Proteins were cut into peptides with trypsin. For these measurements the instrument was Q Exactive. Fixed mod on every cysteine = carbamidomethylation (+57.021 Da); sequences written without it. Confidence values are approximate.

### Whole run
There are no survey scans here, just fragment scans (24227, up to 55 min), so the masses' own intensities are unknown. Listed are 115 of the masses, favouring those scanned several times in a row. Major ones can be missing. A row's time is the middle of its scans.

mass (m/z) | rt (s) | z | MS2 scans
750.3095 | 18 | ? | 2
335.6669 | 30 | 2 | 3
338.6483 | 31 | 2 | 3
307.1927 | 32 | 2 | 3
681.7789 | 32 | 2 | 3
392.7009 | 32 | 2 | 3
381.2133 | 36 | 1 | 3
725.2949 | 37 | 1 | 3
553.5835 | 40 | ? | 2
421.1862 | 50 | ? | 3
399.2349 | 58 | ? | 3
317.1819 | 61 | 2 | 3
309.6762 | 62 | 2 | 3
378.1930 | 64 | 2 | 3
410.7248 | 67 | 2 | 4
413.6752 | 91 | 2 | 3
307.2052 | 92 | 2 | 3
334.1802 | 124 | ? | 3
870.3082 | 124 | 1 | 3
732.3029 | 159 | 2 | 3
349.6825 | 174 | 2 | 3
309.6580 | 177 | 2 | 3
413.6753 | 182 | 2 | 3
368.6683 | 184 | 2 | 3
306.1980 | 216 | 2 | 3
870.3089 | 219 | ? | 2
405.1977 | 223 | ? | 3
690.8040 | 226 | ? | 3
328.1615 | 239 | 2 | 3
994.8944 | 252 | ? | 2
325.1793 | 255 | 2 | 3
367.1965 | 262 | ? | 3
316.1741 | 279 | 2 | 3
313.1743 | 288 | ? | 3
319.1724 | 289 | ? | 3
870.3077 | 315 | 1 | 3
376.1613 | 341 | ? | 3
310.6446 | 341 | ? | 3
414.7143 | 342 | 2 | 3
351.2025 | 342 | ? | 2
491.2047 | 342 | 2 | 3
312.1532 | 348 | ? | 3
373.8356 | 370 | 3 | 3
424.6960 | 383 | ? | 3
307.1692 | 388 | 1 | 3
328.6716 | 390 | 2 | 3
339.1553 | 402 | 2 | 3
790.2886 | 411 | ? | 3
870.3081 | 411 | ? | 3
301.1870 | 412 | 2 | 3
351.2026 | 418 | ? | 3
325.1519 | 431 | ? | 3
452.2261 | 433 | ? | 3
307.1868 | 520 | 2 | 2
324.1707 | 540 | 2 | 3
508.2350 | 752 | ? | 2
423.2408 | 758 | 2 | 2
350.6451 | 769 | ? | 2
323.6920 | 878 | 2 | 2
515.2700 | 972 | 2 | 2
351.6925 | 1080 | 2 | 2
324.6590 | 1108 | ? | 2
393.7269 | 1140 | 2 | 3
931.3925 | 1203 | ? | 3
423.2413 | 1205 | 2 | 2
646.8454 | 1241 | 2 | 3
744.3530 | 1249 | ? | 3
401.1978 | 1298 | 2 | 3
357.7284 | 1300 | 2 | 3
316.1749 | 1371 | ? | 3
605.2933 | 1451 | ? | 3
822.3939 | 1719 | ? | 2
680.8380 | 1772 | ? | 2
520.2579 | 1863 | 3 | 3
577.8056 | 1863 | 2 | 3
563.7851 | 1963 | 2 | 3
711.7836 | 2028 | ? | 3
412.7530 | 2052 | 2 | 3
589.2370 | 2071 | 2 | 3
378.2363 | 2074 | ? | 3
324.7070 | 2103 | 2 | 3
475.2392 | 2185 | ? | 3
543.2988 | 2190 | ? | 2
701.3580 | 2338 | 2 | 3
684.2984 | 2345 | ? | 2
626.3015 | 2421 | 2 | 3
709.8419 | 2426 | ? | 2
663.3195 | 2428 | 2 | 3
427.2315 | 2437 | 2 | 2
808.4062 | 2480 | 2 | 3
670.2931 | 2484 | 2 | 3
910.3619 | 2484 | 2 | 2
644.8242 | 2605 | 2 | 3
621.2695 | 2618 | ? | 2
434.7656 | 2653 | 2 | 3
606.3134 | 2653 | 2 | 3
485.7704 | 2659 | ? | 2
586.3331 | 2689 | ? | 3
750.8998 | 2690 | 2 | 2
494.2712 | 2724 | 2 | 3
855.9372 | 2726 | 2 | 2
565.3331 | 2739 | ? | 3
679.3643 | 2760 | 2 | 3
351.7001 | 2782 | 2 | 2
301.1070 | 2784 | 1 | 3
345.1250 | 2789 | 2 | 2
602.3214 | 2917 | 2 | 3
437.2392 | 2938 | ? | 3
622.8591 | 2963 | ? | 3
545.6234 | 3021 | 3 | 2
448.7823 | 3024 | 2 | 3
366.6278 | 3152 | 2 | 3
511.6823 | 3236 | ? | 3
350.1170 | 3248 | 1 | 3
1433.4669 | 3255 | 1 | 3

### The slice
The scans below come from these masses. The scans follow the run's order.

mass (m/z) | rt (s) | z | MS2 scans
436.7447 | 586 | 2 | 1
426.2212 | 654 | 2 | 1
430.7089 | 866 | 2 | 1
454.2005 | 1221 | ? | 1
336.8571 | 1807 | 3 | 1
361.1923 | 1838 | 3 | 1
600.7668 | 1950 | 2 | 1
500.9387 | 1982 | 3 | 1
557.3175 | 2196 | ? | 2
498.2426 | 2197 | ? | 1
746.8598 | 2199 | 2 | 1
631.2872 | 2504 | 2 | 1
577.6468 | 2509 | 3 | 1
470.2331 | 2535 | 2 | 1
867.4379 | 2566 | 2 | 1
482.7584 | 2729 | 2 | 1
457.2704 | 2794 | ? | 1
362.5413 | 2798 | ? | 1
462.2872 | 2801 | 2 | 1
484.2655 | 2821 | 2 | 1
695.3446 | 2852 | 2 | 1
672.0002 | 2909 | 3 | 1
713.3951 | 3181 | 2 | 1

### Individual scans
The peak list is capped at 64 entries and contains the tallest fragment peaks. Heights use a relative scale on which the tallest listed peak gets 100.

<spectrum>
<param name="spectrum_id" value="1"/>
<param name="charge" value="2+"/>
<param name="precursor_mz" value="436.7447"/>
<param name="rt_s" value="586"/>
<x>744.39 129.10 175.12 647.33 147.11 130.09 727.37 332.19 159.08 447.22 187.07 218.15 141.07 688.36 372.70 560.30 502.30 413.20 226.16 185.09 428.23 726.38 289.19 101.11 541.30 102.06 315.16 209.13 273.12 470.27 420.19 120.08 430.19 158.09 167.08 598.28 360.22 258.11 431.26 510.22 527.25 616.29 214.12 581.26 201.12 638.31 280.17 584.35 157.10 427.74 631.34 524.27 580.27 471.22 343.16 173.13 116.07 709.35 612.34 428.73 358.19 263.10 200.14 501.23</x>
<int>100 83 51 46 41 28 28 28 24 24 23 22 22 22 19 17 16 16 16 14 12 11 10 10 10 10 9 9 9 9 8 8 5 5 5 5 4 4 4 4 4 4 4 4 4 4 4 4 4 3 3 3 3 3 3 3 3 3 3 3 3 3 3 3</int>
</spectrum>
Peak assignments:
147.11,y_1
218.15,y_2
332.19,y_3
447.22,y_4
560.30,y_5
647.33,y_6
744.39,y_7
372.70,y_7++
226.16,b_2
726.38,b_7
129.10,y_1-H2O
130.09,y_1-NH3
200.14,y_2-H2O
201.12,y_2-NH3
315.16,y_3-NH3
430.19,y_4-NH3
209.13,b_2-NH3
524.27,b_5-NH3
638.31,b_6-NH3
709.35,b_7-NH3
101.11,a_1
427.74,precursor-H2O++
428.23,precursor-NH3++
157.10,int(PS-CO)
167.08,int(PS-H2O)
185.09,int(PS)
343.16,int(IDN)
413.20,int(PSID)
527.25,int(PSIDN)
598.28,int(PSIDNA)
Interpretation: KPSIDNAK - confident

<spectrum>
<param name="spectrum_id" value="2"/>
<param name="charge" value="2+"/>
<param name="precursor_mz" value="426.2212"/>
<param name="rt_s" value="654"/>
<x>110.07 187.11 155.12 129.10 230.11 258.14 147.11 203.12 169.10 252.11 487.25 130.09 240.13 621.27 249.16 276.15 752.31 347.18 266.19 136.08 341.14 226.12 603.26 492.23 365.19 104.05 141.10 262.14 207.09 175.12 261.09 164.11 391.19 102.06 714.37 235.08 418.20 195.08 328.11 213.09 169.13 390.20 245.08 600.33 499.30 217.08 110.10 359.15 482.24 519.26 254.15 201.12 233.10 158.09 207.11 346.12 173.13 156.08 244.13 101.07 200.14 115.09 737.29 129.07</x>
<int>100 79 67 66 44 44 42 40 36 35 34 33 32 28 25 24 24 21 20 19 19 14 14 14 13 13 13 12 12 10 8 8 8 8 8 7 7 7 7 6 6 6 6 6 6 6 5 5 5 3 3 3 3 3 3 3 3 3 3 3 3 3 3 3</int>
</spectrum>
Peak assignments:
147.11,y_1
262.14,y_2
390.20,y_4
487.25,y_5
244.13,y_5++
600.33,y_6
714.37,y_7
252.11,b_2
365.19,b_3
519.26,b_5
129.10,y_1-H2O
130.09,y_1-NH3
235.08,b_2-NH3
347.18,b_3-H2O
226.12,int(PGA)
341.14,int(PGAD)
110.07,H immonium
Interpretation: HNLPGADK - confident

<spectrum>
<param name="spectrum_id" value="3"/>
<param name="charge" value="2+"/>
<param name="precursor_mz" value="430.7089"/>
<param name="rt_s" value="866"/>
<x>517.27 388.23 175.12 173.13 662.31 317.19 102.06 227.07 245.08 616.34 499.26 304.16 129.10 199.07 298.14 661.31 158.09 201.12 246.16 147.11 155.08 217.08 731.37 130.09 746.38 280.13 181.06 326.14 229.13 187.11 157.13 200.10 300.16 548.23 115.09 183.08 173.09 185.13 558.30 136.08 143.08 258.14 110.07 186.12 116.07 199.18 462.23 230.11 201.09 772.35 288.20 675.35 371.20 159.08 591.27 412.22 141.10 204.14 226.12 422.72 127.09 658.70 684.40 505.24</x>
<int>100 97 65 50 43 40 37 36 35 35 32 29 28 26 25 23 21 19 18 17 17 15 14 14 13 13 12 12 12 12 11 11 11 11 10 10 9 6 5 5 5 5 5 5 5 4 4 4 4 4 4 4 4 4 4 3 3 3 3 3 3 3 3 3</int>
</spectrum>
Peak assignments:
175.12,y_1
246.16,y_2
317.19,y_3
388.23,y_4
517.27,y_5
616.34,y_6
731.37,y_7
245.08,b_2
158.09,y_1-NH3
229.13,y_2-NH3
300.16,y_3-NH3
371.20,y_4-NH3
499.26,y_5-H2O
227.07,b_2-H2O
326.14,b_3-H2O
102.06,a_1
217.08,a_2
115.09,int(AA-CO)
143.08,int(AA)
173.09,int(EA-CO)
183.08,int(EA-H2O)
201.09,int(EA)
Interpretation: EDVEAAAR - confident

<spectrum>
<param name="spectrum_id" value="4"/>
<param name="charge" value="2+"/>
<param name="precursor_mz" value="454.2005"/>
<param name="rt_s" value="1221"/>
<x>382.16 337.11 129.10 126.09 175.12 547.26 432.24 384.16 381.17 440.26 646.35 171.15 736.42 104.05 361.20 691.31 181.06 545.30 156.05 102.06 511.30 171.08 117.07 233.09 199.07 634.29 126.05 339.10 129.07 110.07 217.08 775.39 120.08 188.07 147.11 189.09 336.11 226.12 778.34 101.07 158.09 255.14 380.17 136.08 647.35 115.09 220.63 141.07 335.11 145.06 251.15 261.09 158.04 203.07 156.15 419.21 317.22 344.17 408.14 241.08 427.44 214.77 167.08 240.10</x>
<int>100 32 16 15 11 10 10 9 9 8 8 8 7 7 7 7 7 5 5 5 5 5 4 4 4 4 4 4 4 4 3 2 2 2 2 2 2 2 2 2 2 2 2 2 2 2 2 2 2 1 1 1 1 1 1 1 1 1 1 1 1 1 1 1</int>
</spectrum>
Peak assignments:
175.12,y_1
361.20,y_2
432.24,y_3
547.26,y_4
634.29,y_5
691.31,y_6
778.34,y_7
217.08,b_2
158.09,y_1-NH3
344.17,y_2-NH3
381.17,y_7-NH3++
199.07,b_2-H2O
102.06,a_1
189.09,a_2
Interpretation: ESGSDAWR - confident

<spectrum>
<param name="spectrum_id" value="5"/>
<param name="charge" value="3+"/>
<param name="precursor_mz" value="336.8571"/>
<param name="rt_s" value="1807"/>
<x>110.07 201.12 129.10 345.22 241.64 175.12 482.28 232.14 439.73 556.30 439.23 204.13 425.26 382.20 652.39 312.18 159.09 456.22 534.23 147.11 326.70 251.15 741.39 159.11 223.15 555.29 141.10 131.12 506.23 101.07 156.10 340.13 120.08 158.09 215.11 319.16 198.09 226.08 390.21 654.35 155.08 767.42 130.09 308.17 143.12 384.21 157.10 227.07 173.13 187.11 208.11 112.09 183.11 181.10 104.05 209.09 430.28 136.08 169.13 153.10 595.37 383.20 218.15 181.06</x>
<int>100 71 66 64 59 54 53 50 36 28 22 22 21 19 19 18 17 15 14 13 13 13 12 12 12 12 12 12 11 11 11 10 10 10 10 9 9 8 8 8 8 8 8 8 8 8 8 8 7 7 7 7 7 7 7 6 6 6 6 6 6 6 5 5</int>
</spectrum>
Peak assignments:
175.12,y_1
232.14,y_2
345.22,y_3
482.28,y_4
241.64,y_4++
595.37,y_5
652.39,y_6
326.70,y_6++
767.42,y_7
384.21,y_7++
158.09,y_1-NH3
215.11,y_2-NH3
439.23,y_8-H2O++
439.73,y_8-NH3++
223.15,int(LH-CO)
251.15,int(LH)
308.17,int(GLH)
101.07,Q immonium
110.07,H immonium
112.09,R-NH3 immonium
Interpretation: IQDGLHIGR - confident

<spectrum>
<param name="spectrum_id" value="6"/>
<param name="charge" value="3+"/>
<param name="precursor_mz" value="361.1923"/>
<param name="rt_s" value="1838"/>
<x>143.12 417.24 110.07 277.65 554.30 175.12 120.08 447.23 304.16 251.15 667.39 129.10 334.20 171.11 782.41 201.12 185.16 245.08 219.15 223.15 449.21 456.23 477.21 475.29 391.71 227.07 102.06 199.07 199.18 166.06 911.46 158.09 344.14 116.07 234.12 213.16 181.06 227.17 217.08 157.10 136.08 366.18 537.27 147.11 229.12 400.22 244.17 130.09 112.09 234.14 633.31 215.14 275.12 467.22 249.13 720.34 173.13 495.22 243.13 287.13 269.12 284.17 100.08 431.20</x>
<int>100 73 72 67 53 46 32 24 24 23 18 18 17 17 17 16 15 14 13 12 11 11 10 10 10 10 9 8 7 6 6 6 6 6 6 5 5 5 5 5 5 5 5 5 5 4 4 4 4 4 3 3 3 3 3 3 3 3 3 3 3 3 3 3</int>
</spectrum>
Peak assignments:
175.12,y_1
304.16,y_2
417.24,y_3
554.30,y_4
277.65,y_4++
667.39,y_5
334.20,y_5++
782.41,y_6
391.71,y_6++
911.46,y_7
456.23,y_7++
171.11,b_2
158.09,y_1-NH3
287.13,y_2-NH3
400.22,y_3-NH3
537.27,y_4-NH3
447.23,y_7-H2O++
143.12,a_2
201.12,int(VE-CO)
215.14,int(LE-CO)
217.08,int(ED-CO)
223.15,int(LH-CO)
227.07,int(ED-H2O)
229.12,int(VE)
243.13,int(LE)
245.08,int(ED)
251.15,int(LH)
344.14,int(VED)
366.18,int(DLH)
495.22,int(EDLH)
102.06,E immonium
110.07,H immonium
112.09,R-NH3 immonium
Interpretation: AVEDLHLER - confident

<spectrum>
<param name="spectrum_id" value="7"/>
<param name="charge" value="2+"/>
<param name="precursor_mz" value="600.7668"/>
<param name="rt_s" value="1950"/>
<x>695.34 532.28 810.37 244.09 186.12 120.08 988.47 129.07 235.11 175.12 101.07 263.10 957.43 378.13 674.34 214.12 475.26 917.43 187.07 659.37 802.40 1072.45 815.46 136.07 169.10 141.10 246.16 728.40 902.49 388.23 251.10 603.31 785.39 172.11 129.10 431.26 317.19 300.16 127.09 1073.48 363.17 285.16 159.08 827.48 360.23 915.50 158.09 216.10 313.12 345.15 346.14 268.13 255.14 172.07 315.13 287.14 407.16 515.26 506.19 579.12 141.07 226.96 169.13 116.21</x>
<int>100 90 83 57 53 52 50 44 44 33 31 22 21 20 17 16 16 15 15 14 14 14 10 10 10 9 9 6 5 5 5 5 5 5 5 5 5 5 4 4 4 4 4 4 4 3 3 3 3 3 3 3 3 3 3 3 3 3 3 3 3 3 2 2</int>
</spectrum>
Peak assignments:
175.12,y_1
246.16,y_2
317.19,y_3
388.23,y_4
475.26,y_5
532.28,y_6
695.34,y_7
810.37,y_8
957.43,y_9
129.07,b_2
244.09,b_3
506.19,b_5
158.09,y_1-NH3
300.16,y_3-NH3
515.26,y_6-NH3
101.07,a_2
216.10,a_3
141.07,int(SA-H2O)
159.08,int(SA)
187.07,int(AD)
214.12,int(AAA)
235.11,int(DF-CO)
263.10,int(DF)
287.14,int(GSAA)
378.13,int(DFD)
120.08,F immonium
136.07,Y immonium
Interpretation: GADFDYGSAAAR - confident

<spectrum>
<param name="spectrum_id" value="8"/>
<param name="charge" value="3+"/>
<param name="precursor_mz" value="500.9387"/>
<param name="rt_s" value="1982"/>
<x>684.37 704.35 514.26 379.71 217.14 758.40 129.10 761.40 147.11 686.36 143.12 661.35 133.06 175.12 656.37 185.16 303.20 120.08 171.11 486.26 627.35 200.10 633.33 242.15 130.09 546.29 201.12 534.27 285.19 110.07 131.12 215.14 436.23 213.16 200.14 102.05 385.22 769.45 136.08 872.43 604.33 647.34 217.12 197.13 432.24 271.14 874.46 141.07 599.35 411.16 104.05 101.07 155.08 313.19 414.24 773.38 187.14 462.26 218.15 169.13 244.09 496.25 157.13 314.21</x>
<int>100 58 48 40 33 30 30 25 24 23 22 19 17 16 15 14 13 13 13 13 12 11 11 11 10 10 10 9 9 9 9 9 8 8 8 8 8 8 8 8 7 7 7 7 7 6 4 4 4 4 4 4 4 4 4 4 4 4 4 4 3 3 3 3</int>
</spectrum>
Peak assignments:
147.11,y_1
303.20,y_3
432.24,y_4
546.29,y_5
647.34,y_6
704.35,y_7
874.46,y_9
385.22,b_3
514.26,b_4
627.35,b_5
684.37,b_6
129.10,y_1-H2O
130.09,y_1-NH3
285.19,y_3-H2O
120.08,b_2-NH3++
496.25,b_4-H2O
486.26,a_4
599.35,a_5
656.37,a_6
143.12,int(LG-CO)
171.11,int(LG)
244.09,int(NE)
102.05,E immonium
Interpretation: RVEELGIGTNEGVK - confident

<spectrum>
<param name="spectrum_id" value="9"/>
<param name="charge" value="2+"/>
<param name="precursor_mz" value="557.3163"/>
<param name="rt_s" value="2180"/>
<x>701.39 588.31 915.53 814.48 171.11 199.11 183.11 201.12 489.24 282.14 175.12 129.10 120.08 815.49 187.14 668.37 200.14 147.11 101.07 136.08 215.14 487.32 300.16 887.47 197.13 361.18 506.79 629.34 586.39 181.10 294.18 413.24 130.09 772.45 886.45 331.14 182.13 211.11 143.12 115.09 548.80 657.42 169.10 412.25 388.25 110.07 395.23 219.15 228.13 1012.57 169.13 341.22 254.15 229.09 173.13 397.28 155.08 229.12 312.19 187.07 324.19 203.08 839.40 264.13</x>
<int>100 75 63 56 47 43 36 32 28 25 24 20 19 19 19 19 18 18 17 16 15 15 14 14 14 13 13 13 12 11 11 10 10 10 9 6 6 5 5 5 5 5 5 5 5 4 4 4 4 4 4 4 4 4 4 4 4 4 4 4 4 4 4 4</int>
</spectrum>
Peak assignments:
175.12,y_1
361.18,y_3
489.24,y_4
588.31,y_5
701.39,y_6
814.48,y_7
915.53,y_8
1012.57,y_9
506.79,y_9++
199.11,b_2
300.16,b_3
413.24,b_4
181.10,b_2-H2O
282.14,b_3-H2O
395.23,b_4-H2O
171.11,a_2
548.80,precursor-NH3++
187.07,int(GE)
187.14,int(TL-CO)
197.13,int(TL-H2O)
200.14,int(VQ-CO)
215.14,int(TL)
228.13,int(VQ)
294.18,int(PTL-H2O)
312.19,int(PTL)
341.22,int(IVQ)
101.07,Q immonium
Interpretation: TPTLIVQGER - confident

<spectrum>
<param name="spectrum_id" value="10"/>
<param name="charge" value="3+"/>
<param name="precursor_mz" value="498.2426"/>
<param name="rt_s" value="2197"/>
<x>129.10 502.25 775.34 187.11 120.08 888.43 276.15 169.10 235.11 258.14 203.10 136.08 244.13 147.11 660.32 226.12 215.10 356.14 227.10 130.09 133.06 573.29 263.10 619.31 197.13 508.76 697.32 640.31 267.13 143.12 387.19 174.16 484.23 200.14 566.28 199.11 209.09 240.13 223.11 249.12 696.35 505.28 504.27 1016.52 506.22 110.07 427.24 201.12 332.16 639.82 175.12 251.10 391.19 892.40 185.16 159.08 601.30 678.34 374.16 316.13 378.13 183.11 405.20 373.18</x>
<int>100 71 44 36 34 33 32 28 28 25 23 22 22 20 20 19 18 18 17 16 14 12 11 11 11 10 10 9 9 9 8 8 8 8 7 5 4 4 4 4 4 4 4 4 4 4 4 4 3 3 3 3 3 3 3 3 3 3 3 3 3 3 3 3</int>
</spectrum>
Peak assignments:
147.11,y_1
276.15,y_2
405.20,y_3
203.10,y_3++
502.25,y_4
573.29,y_5
660.32,y_6
775.34,y_7
888.43,y_8
1016.52,y_9
508.76,y_9++
566.28,y_10++
639.82,y_11++
697.32,y_12++
215.10,b_2
129.10,y_1-H2O
130.09,y_1-NH3
258.14,y_2-H2O
387.19,y_3-H2O
484.23,y_4-H2O
187.11,a_2
159.08,int(SA)
169.10,int(AP)
199.11,int(PE-CO)
209.09,int(PE-H2O)
227.10,int(PE)
235.11,int(DF-CO)
244.13,int(DK)
263.10,int(DF)
356.14,int(PEE)
378.13,int(DFD)
391.19,int(FDK)
506.22,int(DFDK)
120.08,F immonium
Interpretation: VDFDKIDSAPEEK - confident

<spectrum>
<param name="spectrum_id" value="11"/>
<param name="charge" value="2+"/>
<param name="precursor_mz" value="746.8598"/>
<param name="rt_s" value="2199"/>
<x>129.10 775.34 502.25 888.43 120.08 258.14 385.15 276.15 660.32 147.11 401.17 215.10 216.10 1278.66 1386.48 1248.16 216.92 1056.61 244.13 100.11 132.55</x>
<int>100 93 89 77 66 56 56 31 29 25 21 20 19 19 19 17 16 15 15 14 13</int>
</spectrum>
Same neutral mass as scan 10, at another charge and at about the same time. Recurring here: scan 10's b_2, y_1, y_2, y_4, y_6, y_7 and y_8.
Peak assignments:
147.11,y_1
276.15,y_2
502.25,y_4
660.32,y_6
775.34,y_7
888.43,y_8
215.10,b_2
129.10,y_1-H2O
258.14,y_2-H2O
244.13,int(DK)
120.08,F immonium
Interpretation: VDFDKIDSAPEEK - confident

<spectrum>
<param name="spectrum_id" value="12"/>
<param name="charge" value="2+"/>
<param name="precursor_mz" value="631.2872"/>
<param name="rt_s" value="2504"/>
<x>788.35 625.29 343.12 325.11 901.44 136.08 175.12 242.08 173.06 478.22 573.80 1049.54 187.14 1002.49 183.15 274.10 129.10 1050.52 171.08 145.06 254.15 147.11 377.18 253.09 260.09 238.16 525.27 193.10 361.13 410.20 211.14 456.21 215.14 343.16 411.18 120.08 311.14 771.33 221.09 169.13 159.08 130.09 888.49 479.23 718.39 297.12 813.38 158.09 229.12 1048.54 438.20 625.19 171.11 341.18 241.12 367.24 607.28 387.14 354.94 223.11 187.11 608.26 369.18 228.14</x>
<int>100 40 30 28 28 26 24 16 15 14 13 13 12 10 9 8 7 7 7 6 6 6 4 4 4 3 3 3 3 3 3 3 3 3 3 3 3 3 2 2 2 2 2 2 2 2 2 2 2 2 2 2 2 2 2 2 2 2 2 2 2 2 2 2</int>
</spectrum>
Peak assignments:
175.12,y_1
377.18,y_3
478.22,y_4
625.29,y_5
788.35,y_6
901.44,y_7
1002.49,y_8
173.06,b_2
260.09,b_3
361.13,b_4
158.09,y_1-NH3
607.28,y_5-H2O
608.26,y_5-NH3
771.33,y_6-NH3
242.08,b_3-H2O
343.12,b_4-H2O
456.21,b_5-H2O
145.06,a_2
187.14,int(TI-CO)
215.14,int(TI)
311.14,int(YF)
525.27,int(TIYF)
120.08,F immonium
136.08,Y immonium
Interpretation: DGSTIYFTSDR - confident

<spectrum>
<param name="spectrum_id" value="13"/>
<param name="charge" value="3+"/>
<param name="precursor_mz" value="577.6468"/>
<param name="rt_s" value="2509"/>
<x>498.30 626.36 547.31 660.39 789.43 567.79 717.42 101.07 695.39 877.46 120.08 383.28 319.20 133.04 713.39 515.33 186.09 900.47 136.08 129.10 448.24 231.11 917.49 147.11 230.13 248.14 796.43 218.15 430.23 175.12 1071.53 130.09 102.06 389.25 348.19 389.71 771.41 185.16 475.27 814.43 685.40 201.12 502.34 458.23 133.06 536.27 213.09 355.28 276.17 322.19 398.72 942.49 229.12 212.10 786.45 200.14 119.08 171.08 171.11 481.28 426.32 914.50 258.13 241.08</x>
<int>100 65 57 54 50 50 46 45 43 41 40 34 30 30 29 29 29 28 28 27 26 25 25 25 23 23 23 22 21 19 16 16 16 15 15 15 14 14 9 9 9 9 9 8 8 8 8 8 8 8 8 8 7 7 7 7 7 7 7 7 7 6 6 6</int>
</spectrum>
Peak assignments:
147.11,y_1
218.15,y_2
319.20,y_3
448.24,y_4
547.31,y_5
660.39,y_6
789.43,y_7
917.49,y_8
383.28,b_3
498.30,b_4
626.36,b_5
713.39,b_6
814.43,b_7
942.49,b_8
1071.53,b_9
536.27,b_9++
129.10,y_1-H2O
130.09,y_1-NH3
200.14,y_2-H2O
201.12,y_2-NH3
430.23,y_4-H2O
322.19,y_6-NH3++
771.41,y_7-H2O
900.47,y_8-NH3
481.28,b_4-NH3
695.39,b_6-H2O
348.19,b_6-H2O++
796.43,b_7-H2O
398.72,b_7-H2O++
355.28,a_3
685.40,a_6
914.50,a_8
229.12,int(ID)
101.07,Q immonium
102.06,E immonium
Interpretation: RLIDQSTQEIVETAK - confident

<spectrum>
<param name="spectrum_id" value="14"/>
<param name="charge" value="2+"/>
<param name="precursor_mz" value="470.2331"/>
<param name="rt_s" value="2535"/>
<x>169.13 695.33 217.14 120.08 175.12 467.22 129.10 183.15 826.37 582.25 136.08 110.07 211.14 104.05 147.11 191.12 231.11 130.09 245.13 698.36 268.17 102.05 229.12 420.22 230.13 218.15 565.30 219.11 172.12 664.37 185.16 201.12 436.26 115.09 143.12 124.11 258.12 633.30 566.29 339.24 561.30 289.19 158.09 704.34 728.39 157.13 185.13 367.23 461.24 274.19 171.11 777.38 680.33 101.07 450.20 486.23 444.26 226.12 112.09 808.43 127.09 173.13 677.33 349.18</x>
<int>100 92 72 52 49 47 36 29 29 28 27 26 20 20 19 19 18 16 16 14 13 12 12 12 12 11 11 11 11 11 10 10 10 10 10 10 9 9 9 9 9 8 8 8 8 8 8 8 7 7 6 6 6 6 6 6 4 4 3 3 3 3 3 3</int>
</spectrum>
Peak assignments:
175.12,y_1
467.22,y_3
582.25,y_4
695.33,y_5
826.37,y_6
245.13,b_2
158.09,y_1-NH3
450.20,y_3-NH3
677.33,y_5-H2O
217.14,a_2
102.05,E immonium
104.05,M immonium
112.09,R-NH3 immonium
136.08,Y immonium
Interpretation: LMLDYER - confident

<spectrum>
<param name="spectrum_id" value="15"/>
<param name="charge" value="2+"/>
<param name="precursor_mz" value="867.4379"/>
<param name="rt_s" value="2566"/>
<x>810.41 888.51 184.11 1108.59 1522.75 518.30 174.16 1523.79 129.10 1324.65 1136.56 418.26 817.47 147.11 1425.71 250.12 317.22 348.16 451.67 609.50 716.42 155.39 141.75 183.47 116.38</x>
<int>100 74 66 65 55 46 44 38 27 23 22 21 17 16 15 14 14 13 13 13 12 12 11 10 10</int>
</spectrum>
Peak assignments:
147.11,y_1
317.22,y_3
418.26,y_4
716.42,y_7
817.47,y_8
888.51,y_9
1108.59,y_11
1425.71,y_14
1522.75,y_15
810.41,y_16++
129.10,y_1-H2O
184.11,a_2
Interpretation: NPPTTDGYATGQITGLK - confident

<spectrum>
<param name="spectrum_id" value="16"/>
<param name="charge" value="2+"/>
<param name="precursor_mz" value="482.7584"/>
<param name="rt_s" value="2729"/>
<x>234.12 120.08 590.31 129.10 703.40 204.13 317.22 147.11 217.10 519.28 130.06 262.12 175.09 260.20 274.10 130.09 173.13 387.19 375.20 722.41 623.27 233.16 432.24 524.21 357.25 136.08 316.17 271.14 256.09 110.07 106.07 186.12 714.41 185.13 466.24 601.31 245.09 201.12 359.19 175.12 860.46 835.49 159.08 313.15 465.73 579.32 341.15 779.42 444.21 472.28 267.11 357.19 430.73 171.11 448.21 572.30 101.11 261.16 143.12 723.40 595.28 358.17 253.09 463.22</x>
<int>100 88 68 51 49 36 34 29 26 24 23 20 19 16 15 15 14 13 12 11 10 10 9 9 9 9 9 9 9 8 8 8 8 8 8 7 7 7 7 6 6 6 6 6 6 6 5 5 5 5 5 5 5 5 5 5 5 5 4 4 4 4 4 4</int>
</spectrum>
Peak assignments:
147.11,y_1
204.13,y_2
317.22,y_3
432.24,y_4
519.28,y_5
590.31,y_6
703.40,y_7
262.12,b_2
375.20,b_3
129.10,y_1-H2O
130.09,y_1-NH3
186.12,y_2-H2O
572.30,y_6-H2O
245.09,b_2-NH3
357.19,b_3-H2O
358.17,b_3-NH3
234.12,a_2
143.12,int(LG-CO)
159.08,int(AS)
171.11,int(LG)
185.13,int(LA)
233.16,int(FL-CO)
256.09,int(ASD-H2O)
261.16,int(FL)
274.10,int(ASD)
387.19,int(LASD)
101.11,K immonium
120.08,F immonium
Interpretation: NFLASDLGK - confident

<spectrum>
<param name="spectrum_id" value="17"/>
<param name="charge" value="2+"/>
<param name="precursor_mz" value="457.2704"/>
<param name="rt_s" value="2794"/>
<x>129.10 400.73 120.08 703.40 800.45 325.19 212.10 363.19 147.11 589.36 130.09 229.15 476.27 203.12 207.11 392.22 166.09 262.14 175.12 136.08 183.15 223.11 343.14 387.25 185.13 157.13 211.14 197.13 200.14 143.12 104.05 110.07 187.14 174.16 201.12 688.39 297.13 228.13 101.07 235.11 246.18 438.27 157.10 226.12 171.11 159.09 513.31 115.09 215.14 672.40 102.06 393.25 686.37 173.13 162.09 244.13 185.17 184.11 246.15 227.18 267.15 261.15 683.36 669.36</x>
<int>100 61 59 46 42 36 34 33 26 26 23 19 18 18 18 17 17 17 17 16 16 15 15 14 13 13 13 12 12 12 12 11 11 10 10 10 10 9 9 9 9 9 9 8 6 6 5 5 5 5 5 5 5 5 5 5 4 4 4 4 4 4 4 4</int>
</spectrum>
Peak assignments:
147.11,y_1
262.14,y_2
363.19,y_3
476.27,y_4
589.36,y_5
703.40,y_6
800.45,y_7
400.73,y_7++
211.14,b_2
325.19,b_3
438.27,b_4
129.10,y_1-H2O
130.09,y_1-NH3
244.13,y_2-H2O
686.37,y_6-NH3
392.22,y_7-NH3++
183.15,a_2
Interpretation: IPNLLTDK - confident

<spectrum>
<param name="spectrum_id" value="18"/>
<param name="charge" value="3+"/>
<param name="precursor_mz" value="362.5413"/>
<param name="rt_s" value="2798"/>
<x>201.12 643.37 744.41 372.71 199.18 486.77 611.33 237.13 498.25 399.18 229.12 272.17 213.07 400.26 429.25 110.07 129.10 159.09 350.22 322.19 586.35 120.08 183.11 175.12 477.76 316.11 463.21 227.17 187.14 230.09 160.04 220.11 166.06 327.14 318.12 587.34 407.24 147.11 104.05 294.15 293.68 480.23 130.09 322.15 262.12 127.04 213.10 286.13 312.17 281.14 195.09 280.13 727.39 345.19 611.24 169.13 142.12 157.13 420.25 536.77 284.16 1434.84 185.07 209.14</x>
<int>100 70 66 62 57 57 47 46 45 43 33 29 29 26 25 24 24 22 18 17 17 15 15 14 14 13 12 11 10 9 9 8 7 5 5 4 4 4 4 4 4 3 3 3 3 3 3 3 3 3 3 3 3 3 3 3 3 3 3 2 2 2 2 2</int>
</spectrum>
Peak assignments:
175.12,y_1
272.17,y_2
400.26,y_3
586.35,y_4
293.68,y_4++
643.37,y_5
322.19,y_5++
744.41,y_6
372.71,y_6++
429.25,y_7++
486.77,y_8++
229.12,b_2
727.39,y_6-NH3
420.25,y_7-H2O++
477.76,y_8-H2O++
201.12,a_2
159.09,W immonium
Interpretation: LDLTGWKPR - confident

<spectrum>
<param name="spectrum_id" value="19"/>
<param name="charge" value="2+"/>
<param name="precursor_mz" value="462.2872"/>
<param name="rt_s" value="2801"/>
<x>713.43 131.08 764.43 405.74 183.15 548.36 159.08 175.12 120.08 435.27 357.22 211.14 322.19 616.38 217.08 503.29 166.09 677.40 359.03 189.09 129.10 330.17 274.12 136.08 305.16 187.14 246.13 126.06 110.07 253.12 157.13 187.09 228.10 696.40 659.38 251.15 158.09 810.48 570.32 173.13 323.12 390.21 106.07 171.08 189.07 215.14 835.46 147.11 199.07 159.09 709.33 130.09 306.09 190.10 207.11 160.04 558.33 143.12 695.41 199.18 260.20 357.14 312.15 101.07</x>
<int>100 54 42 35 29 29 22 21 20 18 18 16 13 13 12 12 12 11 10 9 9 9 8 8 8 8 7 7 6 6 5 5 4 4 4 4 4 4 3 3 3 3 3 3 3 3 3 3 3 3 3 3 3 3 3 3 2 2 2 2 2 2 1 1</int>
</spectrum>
Peak assignments:
175.12,y_1
390.21,y_3
503.29,y_4
616.38,y_5
713.43,y_6
357.22,y_6++
810.48,y_7
405.74,y_7++
211.14,b_2
158.09,y_1-NH3
695.41,y_6-H2O
696.40,y_6-NH3
183.15,a_2
Interpretation: LPPLLNTR - confident
Likely co-fragmented peptide: SASELIFR, charge 2, m/z 461.75; its peaks: b_2 159.08, y_2 322.19, y_3 435.27, y_4 548.36, y_5 677.40, y_6 764.43, y_7 835.46

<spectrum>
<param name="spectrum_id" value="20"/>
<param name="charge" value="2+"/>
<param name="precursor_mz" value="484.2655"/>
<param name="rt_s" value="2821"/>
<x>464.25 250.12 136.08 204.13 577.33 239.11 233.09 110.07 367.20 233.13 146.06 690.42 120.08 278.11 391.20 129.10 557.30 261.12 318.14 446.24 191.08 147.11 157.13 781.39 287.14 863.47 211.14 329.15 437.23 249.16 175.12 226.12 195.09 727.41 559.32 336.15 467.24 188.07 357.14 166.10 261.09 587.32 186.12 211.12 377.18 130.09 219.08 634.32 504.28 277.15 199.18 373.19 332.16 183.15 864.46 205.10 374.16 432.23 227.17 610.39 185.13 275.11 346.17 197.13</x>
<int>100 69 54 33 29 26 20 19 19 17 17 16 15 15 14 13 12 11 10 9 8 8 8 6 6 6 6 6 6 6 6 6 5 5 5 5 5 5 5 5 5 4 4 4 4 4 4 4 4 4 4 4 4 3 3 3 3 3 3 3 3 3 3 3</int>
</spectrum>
Peak assignments:
147.11,y_1
204.13,y_2
367.20,y_3
464.25,y_4
577.33,y_5
690.42,y_6
278.11,b_2
391.20,b_3
504.28,b_4
129.10,y_1-H2O
130.09,y_1-NH3
186.12,y_2-H2O
446.24,y_4-H2O
261.09,b_2-NH3
373.19,b_3-H2O
250.12,a_2
183.15,int(LP-CO)
199.18,int(LL-CO)
211.14,int(LP)
227.17,int(LL)
233.13,int(PY-CO)
249.16,int(YL-CO)
261.12,int(PY)
277.15,int(YL)
318.14,int(PYG)
136.08,Y immonium
Interpretation: NYLLPYGK - confident

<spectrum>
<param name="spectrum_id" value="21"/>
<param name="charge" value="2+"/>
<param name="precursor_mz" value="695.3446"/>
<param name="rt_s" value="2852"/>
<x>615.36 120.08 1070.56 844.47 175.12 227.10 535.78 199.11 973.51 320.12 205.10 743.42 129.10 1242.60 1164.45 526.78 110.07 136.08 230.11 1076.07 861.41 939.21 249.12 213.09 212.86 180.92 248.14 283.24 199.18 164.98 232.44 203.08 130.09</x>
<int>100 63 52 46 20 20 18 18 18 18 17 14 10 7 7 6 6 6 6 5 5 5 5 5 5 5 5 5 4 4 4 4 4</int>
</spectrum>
Peak assignments:
175.12,y_1
615.36,y_5
743.42,y_6
844.47,y_7
973.51,y_8
1070.56,y_9
535.78,y_9++
1242.60,y_11
205.10,b_2
320.12,b_3
526.78,y_9-H2O++
199.11,int(PE-CO)
213.09,int(DP)
227.10,int(PE)
230.11,int(TQ)
120.08,F immonium
Interpretation: FGDPETQPVMLR - confident

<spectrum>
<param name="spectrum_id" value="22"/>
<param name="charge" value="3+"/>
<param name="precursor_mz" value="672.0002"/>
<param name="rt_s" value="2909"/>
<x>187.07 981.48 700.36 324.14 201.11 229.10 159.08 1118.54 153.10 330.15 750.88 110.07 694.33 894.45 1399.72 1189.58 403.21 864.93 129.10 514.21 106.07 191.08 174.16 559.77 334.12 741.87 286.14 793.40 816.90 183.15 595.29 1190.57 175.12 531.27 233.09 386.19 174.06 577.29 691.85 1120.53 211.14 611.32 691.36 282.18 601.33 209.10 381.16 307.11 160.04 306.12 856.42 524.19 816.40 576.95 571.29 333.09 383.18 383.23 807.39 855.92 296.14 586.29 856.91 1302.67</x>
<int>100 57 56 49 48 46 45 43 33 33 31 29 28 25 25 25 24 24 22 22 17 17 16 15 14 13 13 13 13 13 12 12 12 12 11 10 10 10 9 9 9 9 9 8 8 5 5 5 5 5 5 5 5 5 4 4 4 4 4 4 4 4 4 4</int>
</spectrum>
Peak assignments:
175.12,y_1
403.21,y_3
531.27,y_4
694.33,y_5
793.40,y_6
894.45,y_7
981.48,y_8
1118.54,y_9
559.77,y_9++
1189.58,y_10
595.29,y_10++
1302.67,y_11
1399.72,y_12
700.36,y_12++
750.88,y_13++
816.40,y_14++
864.93,y_15++
187.07,b_2
286.14,b_3
1120.53,b_11
386.19,y_3-NH3
586.29,y_10-H2O++
691.36,y_12-H2O++
691.85,y_12-NH3++
741.87,y_13-H2O++
807.39,y_14-H2O++
855.92,y_15-H2O++
856.42,y_15-NH3++
159.08,a_2
183.15,int(PI-CO)
201.11,int(PM-CO)
209.10,int(AH)
211.14,int(PI)
229.10,int(PM)
233.09,int(MT)
282.18,int(PIA)
296.14,int(AHS)
330.15,int(PMT)
383.23,int(TPIA)
611.32,int(PMTPIA)
110.07,H immonium
Interpretation: DAVPMTPIAHSTVYQPMR - confident

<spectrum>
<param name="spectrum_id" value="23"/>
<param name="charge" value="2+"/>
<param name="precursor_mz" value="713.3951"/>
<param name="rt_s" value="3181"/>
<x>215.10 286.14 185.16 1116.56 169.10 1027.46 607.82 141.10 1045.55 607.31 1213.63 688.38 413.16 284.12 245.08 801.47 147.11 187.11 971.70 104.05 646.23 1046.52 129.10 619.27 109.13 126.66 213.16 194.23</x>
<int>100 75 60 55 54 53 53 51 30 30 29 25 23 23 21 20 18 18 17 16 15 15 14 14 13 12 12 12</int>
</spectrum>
Peak assignments:
147.11,y_1
688.38,y_6
801.47,y_7
1045.55,y_9
1116.56,y_10
1213.63,y_11
607.31,y_11++
213.16,b_2
129.10,y_1-H2O
185.16,a_2
284.12,int(PAD)
413.16,int(PADE)
Interpretation: IVPADELVEEALK - confident

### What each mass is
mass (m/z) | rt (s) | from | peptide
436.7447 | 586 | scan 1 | KPSIDNAK
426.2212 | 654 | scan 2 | HNLPGADK
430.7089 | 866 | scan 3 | EDVEAAAR
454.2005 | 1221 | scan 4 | ESGSDAWR
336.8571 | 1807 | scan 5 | IQDGLHIGR
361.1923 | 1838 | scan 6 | AVEDLHLER
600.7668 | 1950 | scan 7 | GADFDYGSAAAR
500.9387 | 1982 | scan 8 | RVEELGIGTNEGVK
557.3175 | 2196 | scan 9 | TPTLIVQGER
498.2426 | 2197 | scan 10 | VDFDKIDSAPEEK
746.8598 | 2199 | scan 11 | VDFDKIDSAPEEK
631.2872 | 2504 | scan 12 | DGSTIYFTSDR
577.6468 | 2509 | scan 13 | RLIDQSTQEIVETAK
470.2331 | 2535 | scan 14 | LMLDYER
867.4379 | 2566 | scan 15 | NPPTTDGYATGQITGLK
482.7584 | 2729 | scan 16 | NFLASDLGK
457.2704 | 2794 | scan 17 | IPNLLTDK
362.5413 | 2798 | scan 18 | LDLTGWKPR
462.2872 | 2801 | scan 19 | LPPLLNTR
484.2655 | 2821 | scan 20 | NYLLPYGK
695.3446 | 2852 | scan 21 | FGDPETQPVMLR
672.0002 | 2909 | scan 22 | DAVPMTPIAHSTVYQPMR
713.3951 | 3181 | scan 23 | IVPADELVEEALK